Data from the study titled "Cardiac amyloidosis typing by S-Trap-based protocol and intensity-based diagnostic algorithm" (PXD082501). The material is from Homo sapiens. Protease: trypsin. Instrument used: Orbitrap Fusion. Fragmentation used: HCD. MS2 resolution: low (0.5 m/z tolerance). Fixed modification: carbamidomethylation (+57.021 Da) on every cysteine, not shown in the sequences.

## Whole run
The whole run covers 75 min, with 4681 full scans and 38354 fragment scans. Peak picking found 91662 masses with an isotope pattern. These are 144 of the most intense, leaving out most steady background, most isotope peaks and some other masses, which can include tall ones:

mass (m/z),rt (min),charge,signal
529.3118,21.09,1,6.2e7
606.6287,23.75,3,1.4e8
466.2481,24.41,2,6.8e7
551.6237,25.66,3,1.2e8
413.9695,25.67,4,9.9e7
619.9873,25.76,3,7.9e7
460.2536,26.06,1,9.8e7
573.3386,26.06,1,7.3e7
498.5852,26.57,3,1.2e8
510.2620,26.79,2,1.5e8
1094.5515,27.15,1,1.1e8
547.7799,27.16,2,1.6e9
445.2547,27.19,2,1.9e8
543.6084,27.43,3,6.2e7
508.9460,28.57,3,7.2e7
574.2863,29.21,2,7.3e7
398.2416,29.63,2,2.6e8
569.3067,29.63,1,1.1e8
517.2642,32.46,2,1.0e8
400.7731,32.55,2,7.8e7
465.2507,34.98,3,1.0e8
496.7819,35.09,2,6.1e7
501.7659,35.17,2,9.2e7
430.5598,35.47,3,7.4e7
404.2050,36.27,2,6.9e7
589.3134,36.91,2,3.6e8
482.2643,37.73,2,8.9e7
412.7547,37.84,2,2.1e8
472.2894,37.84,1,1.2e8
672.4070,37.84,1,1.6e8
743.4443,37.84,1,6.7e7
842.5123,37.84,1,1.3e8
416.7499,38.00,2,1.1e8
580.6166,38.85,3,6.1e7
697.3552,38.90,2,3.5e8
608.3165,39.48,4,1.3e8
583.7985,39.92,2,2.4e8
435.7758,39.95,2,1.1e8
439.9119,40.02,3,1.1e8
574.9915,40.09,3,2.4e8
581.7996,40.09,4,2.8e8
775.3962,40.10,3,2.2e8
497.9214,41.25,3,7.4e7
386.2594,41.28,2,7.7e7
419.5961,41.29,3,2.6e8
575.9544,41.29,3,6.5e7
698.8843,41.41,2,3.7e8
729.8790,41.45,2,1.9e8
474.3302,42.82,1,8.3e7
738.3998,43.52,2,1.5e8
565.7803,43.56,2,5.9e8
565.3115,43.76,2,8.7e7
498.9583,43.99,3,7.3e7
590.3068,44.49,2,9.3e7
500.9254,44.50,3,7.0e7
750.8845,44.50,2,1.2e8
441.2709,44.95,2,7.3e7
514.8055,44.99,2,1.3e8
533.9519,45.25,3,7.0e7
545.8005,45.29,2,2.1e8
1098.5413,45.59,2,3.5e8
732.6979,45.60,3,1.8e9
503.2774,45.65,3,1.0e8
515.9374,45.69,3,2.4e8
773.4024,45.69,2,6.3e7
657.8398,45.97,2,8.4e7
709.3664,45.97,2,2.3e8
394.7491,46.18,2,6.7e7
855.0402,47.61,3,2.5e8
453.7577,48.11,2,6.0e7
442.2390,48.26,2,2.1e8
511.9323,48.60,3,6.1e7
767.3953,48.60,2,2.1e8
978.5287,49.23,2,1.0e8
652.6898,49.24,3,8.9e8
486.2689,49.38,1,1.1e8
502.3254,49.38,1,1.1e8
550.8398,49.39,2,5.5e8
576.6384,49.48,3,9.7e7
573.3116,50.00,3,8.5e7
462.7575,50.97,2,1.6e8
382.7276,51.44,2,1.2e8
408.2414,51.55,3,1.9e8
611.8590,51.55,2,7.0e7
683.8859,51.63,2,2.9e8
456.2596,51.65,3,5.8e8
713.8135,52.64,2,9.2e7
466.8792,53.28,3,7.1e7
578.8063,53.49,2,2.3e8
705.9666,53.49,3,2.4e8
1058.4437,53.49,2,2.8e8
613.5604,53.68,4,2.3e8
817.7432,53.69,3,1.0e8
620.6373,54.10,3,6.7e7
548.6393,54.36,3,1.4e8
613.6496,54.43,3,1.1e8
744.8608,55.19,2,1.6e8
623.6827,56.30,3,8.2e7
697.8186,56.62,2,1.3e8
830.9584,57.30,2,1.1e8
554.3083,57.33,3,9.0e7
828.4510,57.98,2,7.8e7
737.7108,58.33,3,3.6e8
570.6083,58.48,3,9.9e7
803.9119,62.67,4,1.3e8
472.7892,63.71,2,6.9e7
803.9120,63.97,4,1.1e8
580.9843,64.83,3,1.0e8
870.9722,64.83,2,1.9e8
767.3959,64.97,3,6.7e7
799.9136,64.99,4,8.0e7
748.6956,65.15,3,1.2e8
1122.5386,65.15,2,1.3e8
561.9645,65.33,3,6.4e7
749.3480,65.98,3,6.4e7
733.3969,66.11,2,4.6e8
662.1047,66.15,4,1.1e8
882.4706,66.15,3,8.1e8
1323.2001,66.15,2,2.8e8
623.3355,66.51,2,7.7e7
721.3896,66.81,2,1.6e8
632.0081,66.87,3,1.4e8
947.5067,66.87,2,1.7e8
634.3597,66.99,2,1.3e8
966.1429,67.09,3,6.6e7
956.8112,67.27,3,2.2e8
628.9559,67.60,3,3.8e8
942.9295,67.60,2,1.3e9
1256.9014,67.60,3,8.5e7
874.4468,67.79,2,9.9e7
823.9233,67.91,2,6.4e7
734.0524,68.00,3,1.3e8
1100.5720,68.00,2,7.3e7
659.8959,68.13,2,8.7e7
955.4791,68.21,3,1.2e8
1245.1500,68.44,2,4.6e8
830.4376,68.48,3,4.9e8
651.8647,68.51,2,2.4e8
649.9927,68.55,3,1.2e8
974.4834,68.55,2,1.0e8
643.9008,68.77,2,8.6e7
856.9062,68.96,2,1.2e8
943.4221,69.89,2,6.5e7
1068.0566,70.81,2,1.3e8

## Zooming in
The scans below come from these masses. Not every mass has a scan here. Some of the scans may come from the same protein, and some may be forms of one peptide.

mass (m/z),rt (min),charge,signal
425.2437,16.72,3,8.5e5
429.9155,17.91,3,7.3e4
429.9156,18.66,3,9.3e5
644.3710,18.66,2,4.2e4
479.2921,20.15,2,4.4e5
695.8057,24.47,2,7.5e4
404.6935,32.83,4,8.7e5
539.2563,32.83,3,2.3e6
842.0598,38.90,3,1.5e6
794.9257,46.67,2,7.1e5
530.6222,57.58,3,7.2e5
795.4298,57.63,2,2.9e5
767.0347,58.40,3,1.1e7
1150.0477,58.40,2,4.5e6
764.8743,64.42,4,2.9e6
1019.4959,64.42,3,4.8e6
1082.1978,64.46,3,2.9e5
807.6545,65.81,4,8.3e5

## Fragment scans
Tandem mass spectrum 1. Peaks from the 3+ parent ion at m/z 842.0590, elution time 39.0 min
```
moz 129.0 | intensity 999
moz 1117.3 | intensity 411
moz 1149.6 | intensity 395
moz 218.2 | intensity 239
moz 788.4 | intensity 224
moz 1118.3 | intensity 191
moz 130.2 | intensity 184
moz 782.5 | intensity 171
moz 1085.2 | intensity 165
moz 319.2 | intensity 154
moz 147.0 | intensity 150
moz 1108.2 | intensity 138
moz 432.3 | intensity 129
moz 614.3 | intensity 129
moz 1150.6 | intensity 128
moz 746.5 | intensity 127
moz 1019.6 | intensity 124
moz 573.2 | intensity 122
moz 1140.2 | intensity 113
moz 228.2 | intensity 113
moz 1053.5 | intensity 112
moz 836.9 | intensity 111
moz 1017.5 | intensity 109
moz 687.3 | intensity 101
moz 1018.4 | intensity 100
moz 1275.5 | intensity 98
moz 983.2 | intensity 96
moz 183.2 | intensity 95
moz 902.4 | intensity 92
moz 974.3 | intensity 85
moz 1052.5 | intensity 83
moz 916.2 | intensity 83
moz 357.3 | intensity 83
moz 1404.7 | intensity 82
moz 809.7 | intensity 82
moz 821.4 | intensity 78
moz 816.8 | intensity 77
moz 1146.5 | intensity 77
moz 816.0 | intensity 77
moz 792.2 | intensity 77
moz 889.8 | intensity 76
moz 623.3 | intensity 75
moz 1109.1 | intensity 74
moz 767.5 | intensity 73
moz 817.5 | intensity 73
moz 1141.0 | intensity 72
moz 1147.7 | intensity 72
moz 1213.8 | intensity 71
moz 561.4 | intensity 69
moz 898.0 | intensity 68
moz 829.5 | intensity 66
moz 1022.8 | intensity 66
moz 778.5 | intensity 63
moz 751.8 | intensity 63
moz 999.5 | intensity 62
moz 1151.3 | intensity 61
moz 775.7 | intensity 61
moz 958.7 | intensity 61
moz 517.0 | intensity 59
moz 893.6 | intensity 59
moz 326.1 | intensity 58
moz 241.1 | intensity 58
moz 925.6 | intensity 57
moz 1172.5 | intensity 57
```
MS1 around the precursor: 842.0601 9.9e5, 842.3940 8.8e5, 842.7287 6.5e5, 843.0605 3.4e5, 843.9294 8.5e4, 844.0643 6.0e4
Ion assignments: y2 +AK 218.2, y3 +T 319.2, y4 +L 432.3, y5 +E 561.4, y7 +NA 746.5, b2 +VK 228.2, b3 +E 357.3, b11^2+ 687.3, b12^2+ +E 751.8, b14^2+ +EM(ox) 889.8, y1-H2O 129.0, y19-H2O^2+ 1140.2
Suggested sequence: VKEMNERLEDEEEM(ox)NAELTAK 0.99
Source protein: Myosin-7 (MYH7, P12883) (or a close relative)

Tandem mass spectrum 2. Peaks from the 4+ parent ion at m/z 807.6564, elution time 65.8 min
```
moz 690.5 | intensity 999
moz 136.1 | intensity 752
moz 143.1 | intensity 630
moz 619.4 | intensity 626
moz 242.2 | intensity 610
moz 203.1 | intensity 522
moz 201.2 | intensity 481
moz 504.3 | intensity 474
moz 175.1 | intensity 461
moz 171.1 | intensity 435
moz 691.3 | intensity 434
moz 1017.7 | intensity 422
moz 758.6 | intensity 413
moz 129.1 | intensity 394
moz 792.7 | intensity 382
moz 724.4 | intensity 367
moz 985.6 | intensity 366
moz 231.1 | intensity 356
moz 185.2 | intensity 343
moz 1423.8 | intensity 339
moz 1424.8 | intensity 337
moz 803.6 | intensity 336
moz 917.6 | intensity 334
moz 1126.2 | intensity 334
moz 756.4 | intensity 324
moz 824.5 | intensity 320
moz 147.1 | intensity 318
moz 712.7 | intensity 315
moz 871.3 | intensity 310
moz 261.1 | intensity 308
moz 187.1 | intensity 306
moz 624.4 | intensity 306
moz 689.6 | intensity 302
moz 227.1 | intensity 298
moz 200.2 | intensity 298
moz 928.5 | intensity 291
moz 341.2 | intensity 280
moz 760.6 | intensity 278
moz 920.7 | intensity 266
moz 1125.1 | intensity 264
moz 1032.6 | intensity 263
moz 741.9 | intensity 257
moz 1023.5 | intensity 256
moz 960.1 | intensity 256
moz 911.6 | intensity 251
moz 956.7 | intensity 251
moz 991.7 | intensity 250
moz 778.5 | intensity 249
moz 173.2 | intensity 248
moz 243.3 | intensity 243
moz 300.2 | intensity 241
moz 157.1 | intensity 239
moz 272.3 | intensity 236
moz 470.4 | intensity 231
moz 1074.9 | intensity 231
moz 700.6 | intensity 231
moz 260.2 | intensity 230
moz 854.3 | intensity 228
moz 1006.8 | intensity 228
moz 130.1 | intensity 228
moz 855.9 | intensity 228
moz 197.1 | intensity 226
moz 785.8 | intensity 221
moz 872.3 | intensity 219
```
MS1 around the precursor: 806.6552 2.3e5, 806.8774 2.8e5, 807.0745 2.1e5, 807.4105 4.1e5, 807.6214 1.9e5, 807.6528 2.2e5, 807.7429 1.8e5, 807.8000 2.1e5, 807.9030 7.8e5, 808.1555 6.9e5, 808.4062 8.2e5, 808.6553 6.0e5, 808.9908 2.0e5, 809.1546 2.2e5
Ion assignments: y1 +R 175.1, y4 +AEE 504.3, y5 +D 619.4, y6 +A 690.5, y8 +NL 917.6, y9 +D 1032.6, b2 +MV 231.1, b12^2+ 700.6, y1-H2O 157.1, b3-H2O 300.2, b8-H2O 911.6, y6 M+1 691.3
Suggested sequence: MVSLLQEKNDLQLQVQAEQDNLADAEER 0.90
Source protein: Myosin-7 (MYH7, P12883)

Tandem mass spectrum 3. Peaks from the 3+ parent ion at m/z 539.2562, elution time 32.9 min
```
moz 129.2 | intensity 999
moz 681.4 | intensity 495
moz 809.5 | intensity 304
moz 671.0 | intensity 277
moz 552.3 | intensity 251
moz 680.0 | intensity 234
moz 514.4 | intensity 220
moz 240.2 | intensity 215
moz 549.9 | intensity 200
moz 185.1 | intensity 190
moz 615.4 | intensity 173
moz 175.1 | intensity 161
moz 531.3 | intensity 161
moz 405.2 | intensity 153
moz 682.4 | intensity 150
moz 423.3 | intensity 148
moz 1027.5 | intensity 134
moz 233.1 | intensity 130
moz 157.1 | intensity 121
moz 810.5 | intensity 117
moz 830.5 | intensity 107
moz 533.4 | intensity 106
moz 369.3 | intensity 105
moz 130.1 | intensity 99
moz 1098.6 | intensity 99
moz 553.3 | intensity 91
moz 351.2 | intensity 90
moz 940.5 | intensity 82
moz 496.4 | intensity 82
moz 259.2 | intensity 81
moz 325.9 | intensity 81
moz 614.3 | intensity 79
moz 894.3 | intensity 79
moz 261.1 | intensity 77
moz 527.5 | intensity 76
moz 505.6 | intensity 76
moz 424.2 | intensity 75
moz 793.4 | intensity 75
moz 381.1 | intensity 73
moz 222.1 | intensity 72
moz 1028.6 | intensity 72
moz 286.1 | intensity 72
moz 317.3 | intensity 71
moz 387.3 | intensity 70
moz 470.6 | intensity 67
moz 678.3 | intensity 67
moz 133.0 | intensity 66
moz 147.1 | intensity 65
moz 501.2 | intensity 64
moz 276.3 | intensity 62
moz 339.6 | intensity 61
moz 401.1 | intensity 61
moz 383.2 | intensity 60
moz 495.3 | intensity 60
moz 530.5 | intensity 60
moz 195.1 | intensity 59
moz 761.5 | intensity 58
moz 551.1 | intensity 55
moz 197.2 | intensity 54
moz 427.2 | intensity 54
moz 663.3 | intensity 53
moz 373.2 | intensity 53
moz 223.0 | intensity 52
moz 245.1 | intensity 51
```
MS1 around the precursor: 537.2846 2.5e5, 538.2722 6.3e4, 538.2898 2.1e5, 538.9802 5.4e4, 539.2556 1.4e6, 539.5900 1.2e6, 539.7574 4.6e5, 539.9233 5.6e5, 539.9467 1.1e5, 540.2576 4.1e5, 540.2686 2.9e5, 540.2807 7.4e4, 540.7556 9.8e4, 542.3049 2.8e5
Ion assignments: y1 +R 175.1, y2 +T 276.3, y3 +F 423.3, y4 +E 552.3, y5 +E 681.4, y6 +K 809.5, y7 +M 940.5, y8 +S 1027.5, y8^2+ 514.4, y9 +A 1098.6, y9^2+ 549.9, y10^2+ +M 615.4, y11^2+ +E 680.0, y12^3+ +K 496.4, b3 +EKE 387.3, y1-H2O 157.1, y2-NH3 259.2, y5-H2O 663.3, b2-H2O 240.2, b3-H2O 369.3, b4-NH3 501.2, y6^2+ or y3-H2O 405.2, b11^2+ or y11-H2O^2+ 671.0, y4 M+1 553.3, y5 M+1 682.4, y6 M+1 810.5, y8 M+1 1028.6
Suggested sequence: EKEMASMKEEFTR 0.99
Source protein: Myosin-7 (MYH7, P12883)

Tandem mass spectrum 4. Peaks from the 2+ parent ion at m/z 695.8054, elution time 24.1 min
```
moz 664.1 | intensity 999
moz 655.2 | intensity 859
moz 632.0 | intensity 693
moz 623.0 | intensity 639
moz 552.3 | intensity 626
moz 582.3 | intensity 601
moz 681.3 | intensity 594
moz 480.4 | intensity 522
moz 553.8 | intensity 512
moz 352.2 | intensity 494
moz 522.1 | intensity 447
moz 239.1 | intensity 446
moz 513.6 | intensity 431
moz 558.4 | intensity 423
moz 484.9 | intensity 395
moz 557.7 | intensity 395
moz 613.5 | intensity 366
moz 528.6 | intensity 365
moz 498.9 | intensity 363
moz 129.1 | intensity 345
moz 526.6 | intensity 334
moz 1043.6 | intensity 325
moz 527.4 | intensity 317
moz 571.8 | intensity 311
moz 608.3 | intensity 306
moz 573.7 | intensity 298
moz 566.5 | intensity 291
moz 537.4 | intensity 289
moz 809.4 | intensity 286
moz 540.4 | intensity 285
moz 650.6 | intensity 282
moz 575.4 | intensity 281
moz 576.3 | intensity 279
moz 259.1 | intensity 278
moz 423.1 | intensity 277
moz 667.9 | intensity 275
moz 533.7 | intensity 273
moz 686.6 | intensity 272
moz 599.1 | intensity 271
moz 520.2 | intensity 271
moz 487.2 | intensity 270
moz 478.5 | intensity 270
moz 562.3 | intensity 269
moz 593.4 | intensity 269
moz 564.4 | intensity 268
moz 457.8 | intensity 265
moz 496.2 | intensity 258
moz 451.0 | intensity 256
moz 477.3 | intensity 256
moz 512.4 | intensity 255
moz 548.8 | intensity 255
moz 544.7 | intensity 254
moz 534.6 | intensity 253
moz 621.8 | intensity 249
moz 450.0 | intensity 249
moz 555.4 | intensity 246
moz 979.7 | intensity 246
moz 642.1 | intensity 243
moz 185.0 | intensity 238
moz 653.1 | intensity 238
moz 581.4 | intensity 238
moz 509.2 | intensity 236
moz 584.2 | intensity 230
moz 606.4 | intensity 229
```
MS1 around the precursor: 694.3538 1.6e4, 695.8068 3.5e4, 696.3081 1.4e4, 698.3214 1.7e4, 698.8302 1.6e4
Against scan 3, the neutral mass is about 225.15 Da lighter. The peaks in common include scan 3's y3, y4, y5 and y6.
Ion assignments: y3 +FTR 423.1, y4 +E 552.3, y5 +E 681.3, y6 +K 809.4, y8 +SM(ox) 1043.6, b5 582.3, b8^2+ +KEE 484.9, b2-H2O 259.1
Suggested sequence: EM(ox)ASM(ox)KEEFTR 0.99
Source protein: Myosin-7 (MYH7, P12883)

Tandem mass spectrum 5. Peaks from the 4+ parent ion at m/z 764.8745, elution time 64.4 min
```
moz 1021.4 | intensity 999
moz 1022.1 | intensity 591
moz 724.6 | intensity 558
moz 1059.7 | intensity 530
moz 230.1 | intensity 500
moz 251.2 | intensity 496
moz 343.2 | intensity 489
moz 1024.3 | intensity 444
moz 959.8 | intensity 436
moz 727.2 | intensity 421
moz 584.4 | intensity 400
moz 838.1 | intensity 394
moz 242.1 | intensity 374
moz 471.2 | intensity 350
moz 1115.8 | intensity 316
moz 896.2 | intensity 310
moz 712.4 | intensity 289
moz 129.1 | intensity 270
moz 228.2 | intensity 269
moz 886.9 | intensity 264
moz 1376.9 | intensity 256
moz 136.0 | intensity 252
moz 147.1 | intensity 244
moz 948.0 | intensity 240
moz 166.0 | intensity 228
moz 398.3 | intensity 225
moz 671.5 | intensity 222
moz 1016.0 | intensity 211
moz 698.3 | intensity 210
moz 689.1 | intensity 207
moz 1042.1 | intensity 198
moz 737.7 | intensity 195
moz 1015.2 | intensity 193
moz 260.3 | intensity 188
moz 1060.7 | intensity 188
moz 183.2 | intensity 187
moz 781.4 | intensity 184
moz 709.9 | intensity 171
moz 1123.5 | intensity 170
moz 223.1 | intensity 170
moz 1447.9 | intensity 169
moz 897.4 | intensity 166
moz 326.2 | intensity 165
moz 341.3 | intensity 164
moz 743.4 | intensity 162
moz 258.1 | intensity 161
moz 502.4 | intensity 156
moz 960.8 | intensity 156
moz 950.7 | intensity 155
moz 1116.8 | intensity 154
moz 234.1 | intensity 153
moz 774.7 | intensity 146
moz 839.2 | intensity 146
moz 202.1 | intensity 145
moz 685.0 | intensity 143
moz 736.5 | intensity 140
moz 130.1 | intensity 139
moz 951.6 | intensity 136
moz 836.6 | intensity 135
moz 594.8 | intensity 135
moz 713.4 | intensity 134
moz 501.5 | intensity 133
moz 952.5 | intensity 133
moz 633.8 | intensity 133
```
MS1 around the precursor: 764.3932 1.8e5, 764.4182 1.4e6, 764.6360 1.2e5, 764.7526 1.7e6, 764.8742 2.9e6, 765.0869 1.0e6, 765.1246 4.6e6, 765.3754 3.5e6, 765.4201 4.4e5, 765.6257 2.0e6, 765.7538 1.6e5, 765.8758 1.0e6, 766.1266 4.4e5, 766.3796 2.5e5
Ion assignments: y1 +K 147.1, y2 +I 260.3, y4 +QL 501.5, y4^2+ 251.2, y11^2+ 689.1, y12^2+ +A 724.6, y14^2+ +NL 838.1, y16^2+ +QD 959.8, y17^2+ +E 1024.3, y18^2+ +A 1059.7, y19^2+ +Q 1123.5, b2 +ND 230.1, b3 +L 343.2, b4 +Q 471.2, b5 +L 584.4, b6 +Q 712.4, y1-H2O 129.1, y2-H2O 242.1, y16-H2O^2+ 950.7, y17-H2O^2+ 1015.2, b3-NH3 326.2, a2 202.1, b6 M+1 713.4
Suggested sequence: NDLQLQVQAEQDNLADAEERCDQLIK 0.99
Source protein: Myosin-7 (MYH7, P12883)

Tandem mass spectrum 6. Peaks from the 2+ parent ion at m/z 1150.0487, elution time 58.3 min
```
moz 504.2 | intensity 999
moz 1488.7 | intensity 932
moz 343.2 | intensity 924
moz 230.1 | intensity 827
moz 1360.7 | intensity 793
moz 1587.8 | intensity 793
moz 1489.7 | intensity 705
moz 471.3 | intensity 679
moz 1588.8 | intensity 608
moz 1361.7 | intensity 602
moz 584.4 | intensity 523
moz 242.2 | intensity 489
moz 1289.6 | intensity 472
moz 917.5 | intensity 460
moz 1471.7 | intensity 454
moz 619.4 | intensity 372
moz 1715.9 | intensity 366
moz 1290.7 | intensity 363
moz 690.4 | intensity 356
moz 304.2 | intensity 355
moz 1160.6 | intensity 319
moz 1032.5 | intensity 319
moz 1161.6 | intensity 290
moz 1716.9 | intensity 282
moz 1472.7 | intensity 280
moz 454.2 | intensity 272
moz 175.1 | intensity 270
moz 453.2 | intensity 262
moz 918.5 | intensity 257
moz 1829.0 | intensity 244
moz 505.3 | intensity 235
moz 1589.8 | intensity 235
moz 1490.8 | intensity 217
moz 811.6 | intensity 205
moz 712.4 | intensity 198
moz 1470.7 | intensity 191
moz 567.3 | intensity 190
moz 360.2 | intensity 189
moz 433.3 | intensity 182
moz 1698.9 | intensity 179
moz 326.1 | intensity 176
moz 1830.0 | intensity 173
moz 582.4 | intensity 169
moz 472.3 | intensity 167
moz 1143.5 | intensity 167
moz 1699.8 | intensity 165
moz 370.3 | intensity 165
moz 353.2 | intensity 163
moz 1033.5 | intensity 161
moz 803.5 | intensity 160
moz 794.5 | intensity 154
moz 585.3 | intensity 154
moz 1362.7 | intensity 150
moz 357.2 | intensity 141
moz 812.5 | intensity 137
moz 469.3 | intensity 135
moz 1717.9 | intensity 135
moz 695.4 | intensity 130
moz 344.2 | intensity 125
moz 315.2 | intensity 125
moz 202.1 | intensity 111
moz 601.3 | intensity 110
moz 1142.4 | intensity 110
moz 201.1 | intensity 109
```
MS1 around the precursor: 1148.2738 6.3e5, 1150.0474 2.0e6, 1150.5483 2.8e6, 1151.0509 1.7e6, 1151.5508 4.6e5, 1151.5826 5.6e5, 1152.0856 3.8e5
Relative to scan 5, the neutral mass is about 757.39 Da lighter. Shared peaks include that scan's b2, b3, b4, b5 and b6.
Ion assignments: y1 +R 175.1, y2 +E 304.2, y3 +E 433.3, y4 +A 504.2, y5 +D 619.4, y6 +A 690.4, y7 +L 803.5, y8 +N 917.5, y9 +D 1032.5, y10 +Q 1160.6, y11 +E 1289.6, y12 +A 1360.7, y13 +Q 1488.7, y14 +V 1587.8, y15 +Q 1715.9, y16 +L 1829.0, b2 +ND 230.1, b3 +L 343.2, b4 +Q 471.3, b5 +L 584.4, b6 +Q 712.4, b7 +V 811.6, y5-H2O 601.3, y10-NH3 1143.5, y13-H2O 1470.7, y13-NH3 1471.7, y15-NH3 1698.9, b3-NH3 326.1, b4-H2O 453.2, b4-NH3 454.2, b5-NH3 567.3, b6-NH3 695.4, b7-NH3 794.5, a2 202.1, a3 315.2, b4 M+1 472.3, y4 M+1 505.3, b5 M+1 585.3, b7 M+1 812.5, y8 M+1 918.5, y9 M+1 1033.5, y10 M+1 1161.6, y11 M+1 1290.7, y12 M+1 1361.7, y13-NH3 M+1 1472.7, y13 M+1 1489.7, y14 M+1 1588.8, y15-NH3 M+1 1699.8, y15 M+1 1716.9, y16 M+1 1830.0
Suggested sequence: NDLQLQVQAEQDNLADAEER 0.99
Source protein: Myosin-7 (MYH7, P12883)

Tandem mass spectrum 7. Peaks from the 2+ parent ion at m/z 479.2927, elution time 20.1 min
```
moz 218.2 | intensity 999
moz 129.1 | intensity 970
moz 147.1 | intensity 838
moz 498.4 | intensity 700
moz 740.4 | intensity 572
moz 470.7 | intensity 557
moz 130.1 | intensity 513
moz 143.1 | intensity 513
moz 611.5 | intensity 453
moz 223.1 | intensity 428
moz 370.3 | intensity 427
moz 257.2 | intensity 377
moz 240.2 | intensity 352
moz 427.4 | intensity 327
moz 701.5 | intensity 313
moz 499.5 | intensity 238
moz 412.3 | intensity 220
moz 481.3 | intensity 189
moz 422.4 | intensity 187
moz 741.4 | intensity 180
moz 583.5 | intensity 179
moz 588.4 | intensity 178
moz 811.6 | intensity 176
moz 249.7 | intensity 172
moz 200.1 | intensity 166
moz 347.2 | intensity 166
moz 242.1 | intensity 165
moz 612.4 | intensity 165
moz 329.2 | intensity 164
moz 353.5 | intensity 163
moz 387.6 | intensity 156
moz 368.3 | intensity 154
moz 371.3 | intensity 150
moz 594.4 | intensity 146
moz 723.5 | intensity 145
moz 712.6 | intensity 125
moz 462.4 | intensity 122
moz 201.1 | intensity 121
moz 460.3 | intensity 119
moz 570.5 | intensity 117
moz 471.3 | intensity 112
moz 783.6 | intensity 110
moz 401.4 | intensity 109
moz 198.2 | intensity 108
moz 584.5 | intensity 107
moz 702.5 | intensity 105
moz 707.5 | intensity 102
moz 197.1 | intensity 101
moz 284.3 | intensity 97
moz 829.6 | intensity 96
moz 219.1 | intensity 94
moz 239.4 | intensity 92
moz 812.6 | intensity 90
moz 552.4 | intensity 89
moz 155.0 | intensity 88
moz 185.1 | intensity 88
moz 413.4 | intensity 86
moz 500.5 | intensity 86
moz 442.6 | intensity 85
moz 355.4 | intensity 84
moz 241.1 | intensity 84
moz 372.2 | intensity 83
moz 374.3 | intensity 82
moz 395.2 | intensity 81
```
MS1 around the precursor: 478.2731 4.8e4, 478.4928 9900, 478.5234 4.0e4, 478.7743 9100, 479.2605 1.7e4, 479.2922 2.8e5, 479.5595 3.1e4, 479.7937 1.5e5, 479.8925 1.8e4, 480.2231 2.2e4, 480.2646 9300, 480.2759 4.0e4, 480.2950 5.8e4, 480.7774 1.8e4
Ion assignments: y1 +K 147.1, y2 +A 218.2, y3 +E 347.2, y4 +L 460.3, y5 +Q 588.4, y6 +I 701.5, y7^2+ +K(me) 422.4, b2 +NK(me) 257.2, b3 +I 370.3, b4 +Q 498.4, b5 +L 611.5, b6 +E 740.4, b7 +A 811.6, y1-H2O 129.1, b2-NH3 240.2, b4-NH3 481.3, b5-NH3 594.4, parent-H2O^2+ 470.7, b3 M+1 371.3, b4 M+1 499.5, b5 M+1 612.4, y6 M+1 702.5, b6 M+1 741.4, b7 M+1 812.6
Suggested sequence: NK(me)IQLEAK 0.90
Source protein: Myosin-7 (MYH7, P12883) (or a close relative)

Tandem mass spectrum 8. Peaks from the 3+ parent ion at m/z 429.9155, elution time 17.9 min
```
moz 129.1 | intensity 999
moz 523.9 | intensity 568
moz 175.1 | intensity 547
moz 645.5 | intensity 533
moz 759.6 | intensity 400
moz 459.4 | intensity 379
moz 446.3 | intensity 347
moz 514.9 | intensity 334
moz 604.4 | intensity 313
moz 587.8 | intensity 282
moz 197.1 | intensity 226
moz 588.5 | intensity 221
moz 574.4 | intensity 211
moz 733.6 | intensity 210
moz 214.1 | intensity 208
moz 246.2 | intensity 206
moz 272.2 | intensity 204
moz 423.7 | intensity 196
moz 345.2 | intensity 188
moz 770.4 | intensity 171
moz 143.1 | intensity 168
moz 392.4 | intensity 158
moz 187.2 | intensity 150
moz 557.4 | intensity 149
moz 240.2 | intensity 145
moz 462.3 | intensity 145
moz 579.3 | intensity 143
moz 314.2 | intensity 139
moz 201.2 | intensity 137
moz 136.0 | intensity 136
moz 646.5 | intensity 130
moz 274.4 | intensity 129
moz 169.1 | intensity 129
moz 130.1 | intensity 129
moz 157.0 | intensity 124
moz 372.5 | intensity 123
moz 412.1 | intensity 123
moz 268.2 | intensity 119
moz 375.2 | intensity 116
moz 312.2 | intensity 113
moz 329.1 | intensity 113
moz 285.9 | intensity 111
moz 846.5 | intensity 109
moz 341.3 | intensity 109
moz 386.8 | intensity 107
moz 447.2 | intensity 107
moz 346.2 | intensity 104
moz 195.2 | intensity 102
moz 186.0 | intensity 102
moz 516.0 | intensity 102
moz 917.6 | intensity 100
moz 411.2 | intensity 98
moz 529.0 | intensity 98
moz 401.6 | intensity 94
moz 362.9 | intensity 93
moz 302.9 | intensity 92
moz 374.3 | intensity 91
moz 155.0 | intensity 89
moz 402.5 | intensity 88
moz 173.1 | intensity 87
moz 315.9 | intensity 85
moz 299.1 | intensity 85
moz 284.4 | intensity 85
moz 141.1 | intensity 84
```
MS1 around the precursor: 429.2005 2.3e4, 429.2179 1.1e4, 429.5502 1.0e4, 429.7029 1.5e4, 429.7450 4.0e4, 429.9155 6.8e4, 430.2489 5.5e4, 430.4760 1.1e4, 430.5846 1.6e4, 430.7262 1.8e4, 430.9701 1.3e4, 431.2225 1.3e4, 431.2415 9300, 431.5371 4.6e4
Ion assignments: y1 +R 175.1, y2 +A 246.2, y3 +E 375.2, y4 +S 462.3, y5 +K(me) 604.4, y5^2+ 302.9, y6 +E 733.6, y7 +L 846.5, y7^2+ 423.7, y8 +A 917.6, y8^2+ 459.4, y9^2+ +E 523.9, y10^2+ +K 587.8, b10^2+ 557.4, y9-H2O^2+ 514.9, a2 214.1
Suggested sequence: LKEALEK(me)SEAR 0.90
Source protein: Myosin-7 (MYH7, P12883)

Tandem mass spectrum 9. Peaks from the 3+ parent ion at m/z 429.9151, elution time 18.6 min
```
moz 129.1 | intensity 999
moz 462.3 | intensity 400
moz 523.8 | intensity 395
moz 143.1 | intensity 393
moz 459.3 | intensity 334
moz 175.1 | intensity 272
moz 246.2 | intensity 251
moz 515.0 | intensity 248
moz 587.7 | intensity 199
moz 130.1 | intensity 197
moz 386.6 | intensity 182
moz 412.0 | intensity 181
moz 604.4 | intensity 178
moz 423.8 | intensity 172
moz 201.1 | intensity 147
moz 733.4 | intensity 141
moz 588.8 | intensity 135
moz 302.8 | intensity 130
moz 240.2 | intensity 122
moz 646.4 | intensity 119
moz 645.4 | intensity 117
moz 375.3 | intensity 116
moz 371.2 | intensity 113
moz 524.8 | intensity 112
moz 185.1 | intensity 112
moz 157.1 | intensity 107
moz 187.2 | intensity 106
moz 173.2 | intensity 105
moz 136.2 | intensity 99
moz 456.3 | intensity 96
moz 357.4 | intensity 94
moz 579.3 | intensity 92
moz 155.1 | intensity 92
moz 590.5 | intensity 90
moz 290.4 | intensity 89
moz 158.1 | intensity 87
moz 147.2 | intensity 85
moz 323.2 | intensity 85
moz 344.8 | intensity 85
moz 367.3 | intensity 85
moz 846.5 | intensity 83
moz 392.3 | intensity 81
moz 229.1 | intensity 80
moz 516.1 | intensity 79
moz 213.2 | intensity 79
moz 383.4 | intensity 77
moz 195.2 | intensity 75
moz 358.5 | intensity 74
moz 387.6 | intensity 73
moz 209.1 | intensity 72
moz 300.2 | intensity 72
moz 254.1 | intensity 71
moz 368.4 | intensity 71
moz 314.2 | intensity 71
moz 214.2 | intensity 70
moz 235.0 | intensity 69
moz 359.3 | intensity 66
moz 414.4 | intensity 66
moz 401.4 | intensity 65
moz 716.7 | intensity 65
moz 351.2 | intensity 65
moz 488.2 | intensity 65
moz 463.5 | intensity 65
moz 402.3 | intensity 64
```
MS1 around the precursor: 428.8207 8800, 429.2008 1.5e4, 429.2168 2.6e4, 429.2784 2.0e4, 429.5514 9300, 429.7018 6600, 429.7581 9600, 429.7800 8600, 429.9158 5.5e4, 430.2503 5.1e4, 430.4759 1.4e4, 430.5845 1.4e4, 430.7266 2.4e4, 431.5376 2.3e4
Same precursor as scan 8. Shared peaks include scan 8's y4, y5, y5^2+, y6, y7, y7^2+, y8^2+ and y9^2+.
Ion assignments: y1 +R 175.1, y2 +A 246.2, y3 +E 375.3, y4 +S 462.3, y5 +K(me) 604.4, y5^2+ 302.8, y6 +E 733.4, y6^2+ 367.3, y7 +L 846.5, y7^2+ 423.8, y8^2+ +A 459.3, y9^2+ +E 523.8, b3 +LKE 371.2, y1-H2O 157.1, y2-NH3 229.1, y4 M+1 463.5
Suggested sequence: LKEALEK(me)SEAR 0.90
Source protein: Myosin-7 (MYH7, P12883)

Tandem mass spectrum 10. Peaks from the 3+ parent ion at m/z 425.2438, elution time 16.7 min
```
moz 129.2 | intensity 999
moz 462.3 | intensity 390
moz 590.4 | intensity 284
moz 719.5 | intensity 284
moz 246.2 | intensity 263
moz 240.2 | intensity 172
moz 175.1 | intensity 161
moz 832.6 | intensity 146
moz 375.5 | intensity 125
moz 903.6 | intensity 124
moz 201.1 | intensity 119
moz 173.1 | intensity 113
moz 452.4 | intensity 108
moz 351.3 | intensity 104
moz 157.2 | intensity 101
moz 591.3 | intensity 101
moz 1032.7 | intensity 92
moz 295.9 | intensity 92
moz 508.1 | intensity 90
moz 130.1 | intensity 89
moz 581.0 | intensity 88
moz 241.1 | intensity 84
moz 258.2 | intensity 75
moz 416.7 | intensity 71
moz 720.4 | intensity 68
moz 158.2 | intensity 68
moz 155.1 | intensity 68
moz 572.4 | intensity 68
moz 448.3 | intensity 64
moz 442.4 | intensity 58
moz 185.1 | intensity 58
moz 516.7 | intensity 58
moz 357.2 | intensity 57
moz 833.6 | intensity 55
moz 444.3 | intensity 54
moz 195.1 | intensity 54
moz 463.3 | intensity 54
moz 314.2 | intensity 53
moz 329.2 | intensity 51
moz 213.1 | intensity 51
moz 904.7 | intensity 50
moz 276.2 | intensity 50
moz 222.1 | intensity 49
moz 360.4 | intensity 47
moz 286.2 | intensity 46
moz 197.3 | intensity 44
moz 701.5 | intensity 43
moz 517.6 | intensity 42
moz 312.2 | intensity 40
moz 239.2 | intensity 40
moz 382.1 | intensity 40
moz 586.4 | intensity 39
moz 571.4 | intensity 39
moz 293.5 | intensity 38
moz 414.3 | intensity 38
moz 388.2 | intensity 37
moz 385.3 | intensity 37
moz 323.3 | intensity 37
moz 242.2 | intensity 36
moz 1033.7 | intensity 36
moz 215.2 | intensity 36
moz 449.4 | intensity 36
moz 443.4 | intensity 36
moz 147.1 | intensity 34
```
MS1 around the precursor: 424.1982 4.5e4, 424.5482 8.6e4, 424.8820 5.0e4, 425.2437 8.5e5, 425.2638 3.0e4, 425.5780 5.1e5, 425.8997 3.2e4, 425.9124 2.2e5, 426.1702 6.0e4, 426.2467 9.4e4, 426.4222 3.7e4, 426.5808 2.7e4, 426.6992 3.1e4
Compared with scan 9, the neutral mass is about 14.01 Da lighter. Recurring here: that scan's y1, y2, y3 and y4. Moved by the same mass, divided by the ion's charge: that scan's y5 to 590.4, y5^2+ to 295.9, y6 to 719.5, y6^2+ to 360.4, y7 to 832.6.
Ion assignments: y1 +R 175.1, y2 +A 246.2, y3 +E 375.5, y4 +S 462.3, y5 +K 590.4, y5^2+ 295.9, y6 +E 719.5, y6^2+ 360.4, y7 +L 832.6, y7^2+ 416.7, y8 +A 903.6, y8^2+ 452.4, y9 +E 1032.7, y10^2+ +K 581.0, b4 442.4, y1-H2O 157.2, y4-H2O 444.3, y6-H2O 701.5, y6-H2O^2+ 351.3, y9-H2O^2+ 508.1, y4 M+1 463.3, y5 M+1 591.3, y6 M+1 720.4, y7 M+1 833.6, y8 M+1 904.7, y9 M+1 1033.7
Suggested sequence: LKEALEKSEAR 0.99
Source protein: Myosin-7 (MYH7, P12883)

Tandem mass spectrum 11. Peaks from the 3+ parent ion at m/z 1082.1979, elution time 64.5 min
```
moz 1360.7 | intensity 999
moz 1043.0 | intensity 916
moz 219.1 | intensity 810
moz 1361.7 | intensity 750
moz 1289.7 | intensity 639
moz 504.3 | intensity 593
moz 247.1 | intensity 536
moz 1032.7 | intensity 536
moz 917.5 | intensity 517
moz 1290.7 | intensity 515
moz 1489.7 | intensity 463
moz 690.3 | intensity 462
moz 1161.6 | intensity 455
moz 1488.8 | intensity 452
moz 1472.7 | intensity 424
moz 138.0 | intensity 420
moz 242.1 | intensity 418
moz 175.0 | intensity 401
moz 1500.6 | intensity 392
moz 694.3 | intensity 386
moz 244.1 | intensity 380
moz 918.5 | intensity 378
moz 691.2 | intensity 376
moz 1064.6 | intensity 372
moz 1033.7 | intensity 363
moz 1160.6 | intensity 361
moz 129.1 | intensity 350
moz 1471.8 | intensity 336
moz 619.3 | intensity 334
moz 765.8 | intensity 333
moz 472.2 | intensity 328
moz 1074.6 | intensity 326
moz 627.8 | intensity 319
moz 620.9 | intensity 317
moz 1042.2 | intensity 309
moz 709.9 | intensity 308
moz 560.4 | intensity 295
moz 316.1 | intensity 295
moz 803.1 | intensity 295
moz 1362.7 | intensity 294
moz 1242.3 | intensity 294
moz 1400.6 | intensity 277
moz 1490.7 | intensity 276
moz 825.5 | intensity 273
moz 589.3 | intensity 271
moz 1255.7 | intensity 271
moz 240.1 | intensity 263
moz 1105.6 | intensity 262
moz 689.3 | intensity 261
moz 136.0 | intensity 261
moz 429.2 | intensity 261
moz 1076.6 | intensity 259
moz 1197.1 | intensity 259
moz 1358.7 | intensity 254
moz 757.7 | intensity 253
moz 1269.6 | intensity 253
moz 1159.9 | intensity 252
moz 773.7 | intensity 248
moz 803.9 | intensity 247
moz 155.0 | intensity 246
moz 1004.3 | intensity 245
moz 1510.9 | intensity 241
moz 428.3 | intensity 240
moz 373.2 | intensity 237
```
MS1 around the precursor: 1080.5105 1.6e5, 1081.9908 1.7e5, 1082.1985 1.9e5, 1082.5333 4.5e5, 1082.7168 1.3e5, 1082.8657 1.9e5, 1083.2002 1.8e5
Ion assignments: y1 +R 175.0, y4 +AEE 504.3, y5 +D 619.3, y6 +A 690.3, y8 +NL 917.5, y9 +D 1032.7, y10 +Q 1160.6, y11 +E 1289.7, y12 +A 1360.7, y13 +Q 1488.8, b2 +M(ox)V 247.1, b5 +SLL 560.4, b6 +Q(deam) 689.3, b13^2+ 765.8, b18^2+ 1043.0, b3-H2O 316.1, b4-H2O 429.2, a2 219.1, parent-H2O^3+ 1076.6, y8 M+1 918.5, y9 M+1 1033.7, y11 M+1 1290.7, y12 M+1 1361.7, y13 M+1 1489.7
Suggested sequence: M(ox)VSLLQ(deam)EKNDLQLQVQAEQDNLADAEER 0.35 or M(ox)VSLLQEKNDLQLQVQAEQDN(deam)LADAEER 0.15 or M(ox)VSLLQEKN(deam)DLQLQVQAEQDNLADAEER 0.10 or M(ox)VSLLQEKNDLQ(deam)LQVQAEQDNLADAEER 0.10
These differ only in where the modification sits.
Source protein: Myosin-7 (MYH7, P12883), if the peptide is right

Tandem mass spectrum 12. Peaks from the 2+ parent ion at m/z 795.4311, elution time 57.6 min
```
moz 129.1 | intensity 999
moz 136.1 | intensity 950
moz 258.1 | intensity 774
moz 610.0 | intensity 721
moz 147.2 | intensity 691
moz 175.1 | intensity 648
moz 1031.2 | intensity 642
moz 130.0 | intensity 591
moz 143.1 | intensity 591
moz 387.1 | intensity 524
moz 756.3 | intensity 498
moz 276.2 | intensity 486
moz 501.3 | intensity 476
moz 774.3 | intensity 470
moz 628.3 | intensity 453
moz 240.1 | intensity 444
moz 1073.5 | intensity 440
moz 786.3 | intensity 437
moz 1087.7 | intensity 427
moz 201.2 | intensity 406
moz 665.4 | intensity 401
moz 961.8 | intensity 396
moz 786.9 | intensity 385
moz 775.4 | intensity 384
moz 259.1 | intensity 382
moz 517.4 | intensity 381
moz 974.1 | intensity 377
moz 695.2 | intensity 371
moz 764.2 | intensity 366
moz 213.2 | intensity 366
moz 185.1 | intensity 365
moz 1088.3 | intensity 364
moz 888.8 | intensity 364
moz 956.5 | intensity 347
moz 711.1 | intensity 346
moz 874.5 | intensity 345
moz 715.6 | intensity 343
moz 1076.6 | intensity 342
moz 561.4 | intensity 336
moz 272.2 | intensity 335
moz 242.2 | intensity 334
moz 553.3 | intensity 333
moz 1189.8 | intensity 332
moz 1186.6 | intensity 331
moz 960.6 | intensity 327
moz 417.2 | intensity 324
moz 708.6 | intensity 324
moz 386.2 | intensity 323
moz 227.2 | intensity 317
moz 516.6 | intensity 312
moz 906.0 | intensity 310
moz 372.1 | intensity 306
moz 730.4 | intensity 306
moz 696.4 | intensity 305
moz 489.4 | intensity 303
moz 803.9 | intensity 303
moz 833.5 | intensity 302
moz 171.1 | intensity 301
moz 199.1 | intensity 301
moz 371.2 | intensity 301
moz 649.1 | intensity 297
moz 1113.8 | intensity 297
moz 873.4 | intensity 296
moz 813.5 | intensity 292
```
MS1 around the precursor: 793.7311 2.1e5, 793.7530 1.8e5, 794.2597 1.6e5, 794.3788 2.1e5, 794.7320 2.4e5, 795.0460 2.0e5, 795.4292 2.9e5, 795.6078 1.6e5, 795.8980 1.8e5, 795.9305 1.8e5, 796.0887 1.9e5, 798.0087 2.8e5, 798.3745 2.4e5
Ion assignments: y1 +K 147.2, y2 +E 276.2, y4 +LQ 517.4, y10^2+ 610.0, b3 +ELE 372.1, b4 +E 501.3, b6 +K(me)M 774.3, b7 +V 873.4, b8 +S 960.6, b9 +L 1073.5, b10 +L 1186.6, y1-H2O 129.1, b11-H2O^2+ 649.1, parent-H2O^2+ 786.3
Suggested sequence: ELEEK(me)MVSLLQEK 0.85
Source protein: Myosin-7 (MYH7, P12883) (or a close relative)

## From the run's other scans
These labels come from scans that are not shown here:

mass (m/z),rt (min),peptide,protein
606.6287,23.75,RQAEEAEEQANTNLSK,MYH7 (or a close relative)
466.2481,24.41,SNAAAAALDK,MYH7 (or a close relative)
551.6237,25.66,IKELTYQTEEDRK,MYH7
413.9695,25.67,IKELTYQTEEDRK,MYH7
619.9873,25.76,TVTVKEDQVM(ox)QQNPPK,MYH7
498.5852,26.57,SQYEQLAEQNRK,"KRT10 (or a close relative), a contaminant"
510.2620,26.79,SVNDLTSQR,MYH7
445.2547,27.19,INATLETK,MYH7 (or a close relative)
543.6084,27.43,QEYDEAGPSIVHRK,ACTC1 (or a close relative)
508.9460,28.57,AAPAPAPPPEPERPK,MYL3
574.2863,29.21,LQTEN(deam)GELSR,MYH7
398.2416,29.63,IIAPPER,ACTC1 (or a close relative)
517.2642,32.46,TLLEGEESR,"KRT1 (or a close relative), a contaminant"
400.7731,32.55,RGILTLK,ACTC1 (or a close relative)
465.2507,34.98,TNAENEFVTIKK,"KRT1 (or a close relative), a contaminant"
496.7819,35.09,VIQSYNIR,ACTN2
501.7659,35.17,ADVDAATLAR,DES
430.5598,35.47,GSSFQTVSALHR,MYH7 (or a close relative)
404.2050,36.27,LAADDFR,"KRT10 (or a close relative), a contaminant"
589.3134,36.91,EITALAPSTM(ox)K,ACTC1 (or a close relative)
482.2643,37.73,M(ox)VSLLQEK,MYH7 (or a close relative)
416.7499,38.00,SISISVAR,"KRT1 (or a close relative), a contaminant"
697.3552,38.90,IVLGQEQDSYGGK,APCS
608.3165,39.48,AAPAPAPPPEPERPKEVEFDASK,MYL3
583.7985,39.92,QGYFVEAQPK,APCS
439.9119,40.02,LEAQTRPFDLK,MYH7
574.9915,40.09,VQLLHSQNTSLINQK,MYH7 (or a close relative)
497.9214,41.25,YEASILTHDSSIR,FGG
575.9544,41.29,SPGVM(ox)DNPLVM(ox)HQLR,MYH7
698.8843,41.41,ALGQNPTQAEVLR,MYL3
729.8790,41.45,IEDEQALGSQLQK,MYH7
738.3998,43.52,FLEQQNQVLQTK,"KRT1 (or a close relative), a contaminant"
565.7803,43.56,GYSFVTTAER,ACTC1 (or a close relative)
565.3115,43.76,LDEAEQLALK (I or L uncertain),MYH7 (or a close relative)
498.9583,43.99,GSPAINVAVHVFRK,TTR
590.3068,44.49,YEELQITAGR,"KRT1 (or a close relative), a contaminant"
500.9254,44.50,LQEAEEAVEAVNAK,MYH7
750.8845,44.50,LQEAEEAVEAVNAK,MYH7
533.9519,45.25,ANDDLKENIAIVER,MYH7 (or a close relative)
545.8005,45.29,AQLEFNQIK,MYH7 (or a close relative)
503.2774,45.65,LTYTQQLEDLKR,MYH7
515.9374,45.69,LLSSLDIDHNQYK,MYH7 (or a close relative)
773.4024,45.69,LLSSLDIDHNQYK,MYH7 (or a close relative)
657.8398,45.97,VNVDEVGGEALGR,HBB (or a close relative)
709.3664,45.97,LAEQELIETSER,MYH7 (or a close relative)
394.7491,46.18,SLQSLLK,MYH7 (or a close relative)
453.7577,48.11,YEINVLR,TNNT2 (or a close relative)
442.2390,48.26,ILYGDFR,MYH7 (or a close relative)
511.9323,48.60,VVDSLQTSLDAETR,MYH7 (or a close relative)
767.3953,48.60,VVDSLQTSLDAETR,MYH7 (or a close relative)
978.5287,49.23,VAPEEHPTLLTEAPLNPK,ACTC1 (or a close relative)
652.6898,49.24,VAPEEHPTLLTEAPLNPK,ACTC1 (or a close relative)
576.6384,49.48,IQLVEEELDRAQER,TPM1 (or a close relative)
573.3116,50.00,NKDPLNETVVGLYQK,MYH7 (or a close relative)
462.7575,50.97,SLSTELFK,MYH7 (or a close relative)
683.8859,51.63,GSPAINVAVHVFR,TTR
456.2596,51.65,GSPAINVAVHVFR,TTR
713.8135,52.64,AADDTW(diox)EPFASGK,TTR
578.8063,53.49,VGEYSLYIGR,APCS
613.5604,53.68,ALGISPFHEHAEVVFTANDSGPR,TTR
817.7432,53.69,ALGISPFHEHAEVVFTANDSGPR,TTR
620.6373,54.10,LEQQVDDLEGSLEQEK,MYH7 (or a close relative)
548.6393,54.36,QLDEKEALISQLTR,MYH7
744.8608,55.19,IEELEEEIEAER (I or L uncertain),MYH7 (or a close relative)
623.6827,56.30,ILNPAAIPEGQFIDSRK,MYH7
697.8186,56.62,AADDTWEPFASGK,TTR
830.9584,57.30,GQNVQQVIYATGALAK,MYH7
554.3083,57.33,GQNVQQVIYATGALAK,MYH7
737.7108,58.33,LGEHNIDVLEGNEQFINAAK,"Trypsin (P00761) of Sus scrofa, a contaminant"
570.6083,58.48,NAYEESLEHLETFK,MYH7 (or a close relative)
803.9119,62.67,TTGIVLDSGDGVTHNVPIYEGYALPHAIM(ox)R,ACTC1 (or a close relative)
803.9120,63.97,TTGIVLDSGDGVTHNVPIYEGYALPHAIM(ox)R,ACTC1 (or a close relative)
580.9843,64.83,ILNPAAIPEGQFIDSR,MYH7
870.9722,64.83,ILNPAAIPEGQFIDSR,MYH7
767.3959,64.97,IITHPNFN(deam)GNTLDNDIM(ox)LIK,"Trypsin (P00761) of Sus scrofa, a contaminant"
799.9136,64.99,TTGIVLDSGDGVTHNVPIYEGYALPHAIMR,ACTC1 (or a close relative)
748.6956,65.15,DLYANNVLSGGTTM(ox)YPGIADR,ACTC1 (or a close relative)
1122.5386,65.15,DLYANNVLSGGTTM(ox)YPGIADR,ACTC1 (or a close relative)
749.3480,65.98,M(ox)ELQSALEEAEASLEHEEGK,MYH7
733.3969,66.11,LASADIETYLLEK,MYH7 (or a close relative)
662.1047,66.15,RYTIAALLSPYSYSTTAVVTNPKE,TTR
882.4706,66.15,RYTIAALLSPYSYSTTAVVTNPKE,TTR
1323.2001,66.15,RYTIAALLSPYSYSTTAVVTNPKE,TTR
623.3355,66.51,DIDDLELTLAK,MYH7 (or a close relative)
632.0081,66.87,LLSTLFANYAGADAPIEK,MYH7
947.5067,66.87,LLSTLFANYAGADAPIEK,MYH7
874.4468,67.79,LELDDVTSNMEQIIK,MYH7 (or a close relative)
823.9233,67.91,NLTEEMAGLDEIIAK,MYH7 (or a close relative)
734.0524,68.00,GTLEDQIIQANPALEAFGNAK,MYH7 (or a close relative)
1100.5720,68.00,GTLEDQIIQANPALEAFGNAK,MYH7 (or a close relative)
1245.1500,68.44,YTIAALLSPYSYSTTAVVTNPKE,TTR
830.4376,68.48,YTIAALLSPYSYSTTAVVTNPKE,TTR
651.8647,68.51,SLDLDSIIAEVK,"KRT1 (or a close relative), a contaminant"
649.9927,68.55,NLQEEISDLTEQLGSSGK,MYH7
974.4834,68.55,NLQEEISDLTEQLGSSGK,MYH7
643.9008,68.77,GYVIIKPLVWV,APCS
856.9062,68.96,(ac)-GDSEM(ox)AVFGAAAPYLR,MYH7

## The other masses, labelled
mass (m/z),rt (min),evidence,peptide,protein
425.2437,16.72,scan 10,LKEALEKSEAR,MYH7
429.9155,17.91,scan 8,LKEALEK(me)SEAR,MYH7
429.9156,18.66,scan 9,LKEALEK(me)SEAR,MYH7
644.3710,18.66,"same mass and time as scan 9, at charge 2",LKEALEK(me)SEAR,MYH7
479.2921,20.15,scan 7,NK(me)IQLEAK,MYH7 (or a close relative)
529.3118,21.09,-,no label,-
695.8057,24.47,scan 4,EM(ox)ASM(ox)KEEFTR,MYH7
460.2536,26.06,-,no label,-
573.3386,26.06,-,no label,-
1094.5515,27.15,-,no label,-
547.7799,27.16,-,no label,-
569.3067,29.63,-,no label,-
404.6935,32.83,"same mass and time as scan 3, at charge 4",EKEMASMKEEFTR,MYH7
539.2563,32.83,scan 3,EKEMASMKEEFTR,MYH7
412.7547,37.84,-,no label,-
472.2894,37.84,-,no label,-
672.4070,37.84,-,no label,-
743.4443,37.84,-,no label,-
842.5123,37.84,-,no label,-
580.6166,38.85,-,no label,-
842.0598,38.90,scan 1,VKEMNERLEDEEEM(ox)NAELTAK,MYH7 (or a close relative)
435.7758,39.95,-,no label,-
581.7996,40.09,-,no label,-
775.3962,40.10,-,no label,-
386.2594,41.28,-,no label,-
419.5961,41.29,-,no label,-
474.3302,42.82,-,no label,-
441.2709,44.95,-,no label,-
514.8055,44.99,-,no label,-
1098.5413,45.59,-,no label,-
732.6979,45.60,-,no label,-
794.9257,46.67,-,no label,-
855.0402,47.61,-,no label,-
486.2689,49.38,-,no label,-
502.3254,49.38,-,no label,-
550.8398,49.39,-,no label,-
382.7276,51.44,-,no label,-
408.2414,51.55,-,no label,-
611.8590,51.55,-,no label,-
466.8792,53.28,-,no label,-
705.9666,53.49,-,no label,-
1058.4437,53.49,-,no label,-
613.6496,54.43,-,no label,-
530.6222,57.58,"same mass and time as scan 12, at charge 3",ELEEK(me)MVSLLQEK,MYH7 (or a close relative)
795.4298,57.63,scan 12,ELEEK(me)MVSLLQEK,MYH7 (or a close relative)
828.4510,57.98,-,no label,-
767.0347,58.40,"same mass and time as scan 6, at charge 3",NDLQLQVQAEQDNLADAEER,MYH7
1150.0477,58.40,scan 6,NDLQLQVQAEQDNLADAEER,MYH7
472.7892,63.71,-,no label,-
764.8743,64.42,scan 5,NDLQLQVQAEQDNLADAEERCDQLIK,MYH7
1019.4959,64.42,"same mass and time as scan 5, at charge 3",NDLQLQVQAEQDNLADAEERCDQLIK,MYH7
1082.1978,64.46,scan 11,M(ox)VSLLQ(deam)EKNDLQLQVQAEQDNLADAEER (only a guess),"MYH7, if the peptide is right"
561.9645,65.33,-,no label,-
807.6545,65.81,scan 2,MVSLLQEKNDLQLQVQAEQDNLADAEER,MYH7
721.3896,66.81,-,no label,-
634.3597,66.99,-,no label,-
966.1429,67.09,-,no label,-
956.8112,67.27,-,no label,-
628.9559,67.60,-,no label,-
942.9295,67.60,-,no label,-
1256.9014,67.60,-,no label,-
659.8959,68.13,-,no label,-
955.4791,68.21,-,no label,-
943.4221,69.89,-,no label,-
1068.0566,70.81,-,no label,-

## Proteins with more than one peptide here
- Scans 1, 2, 3, 4, 5, 6, 7, 8, 9, 10 and 12: 9 peptides of Myosin-7 (MYH7, P12883). These scans cover residues 846-869 and 872-939 of its 1935 residues. 3 of the peptides could also come from a close relative. Scan 11 may belong here too.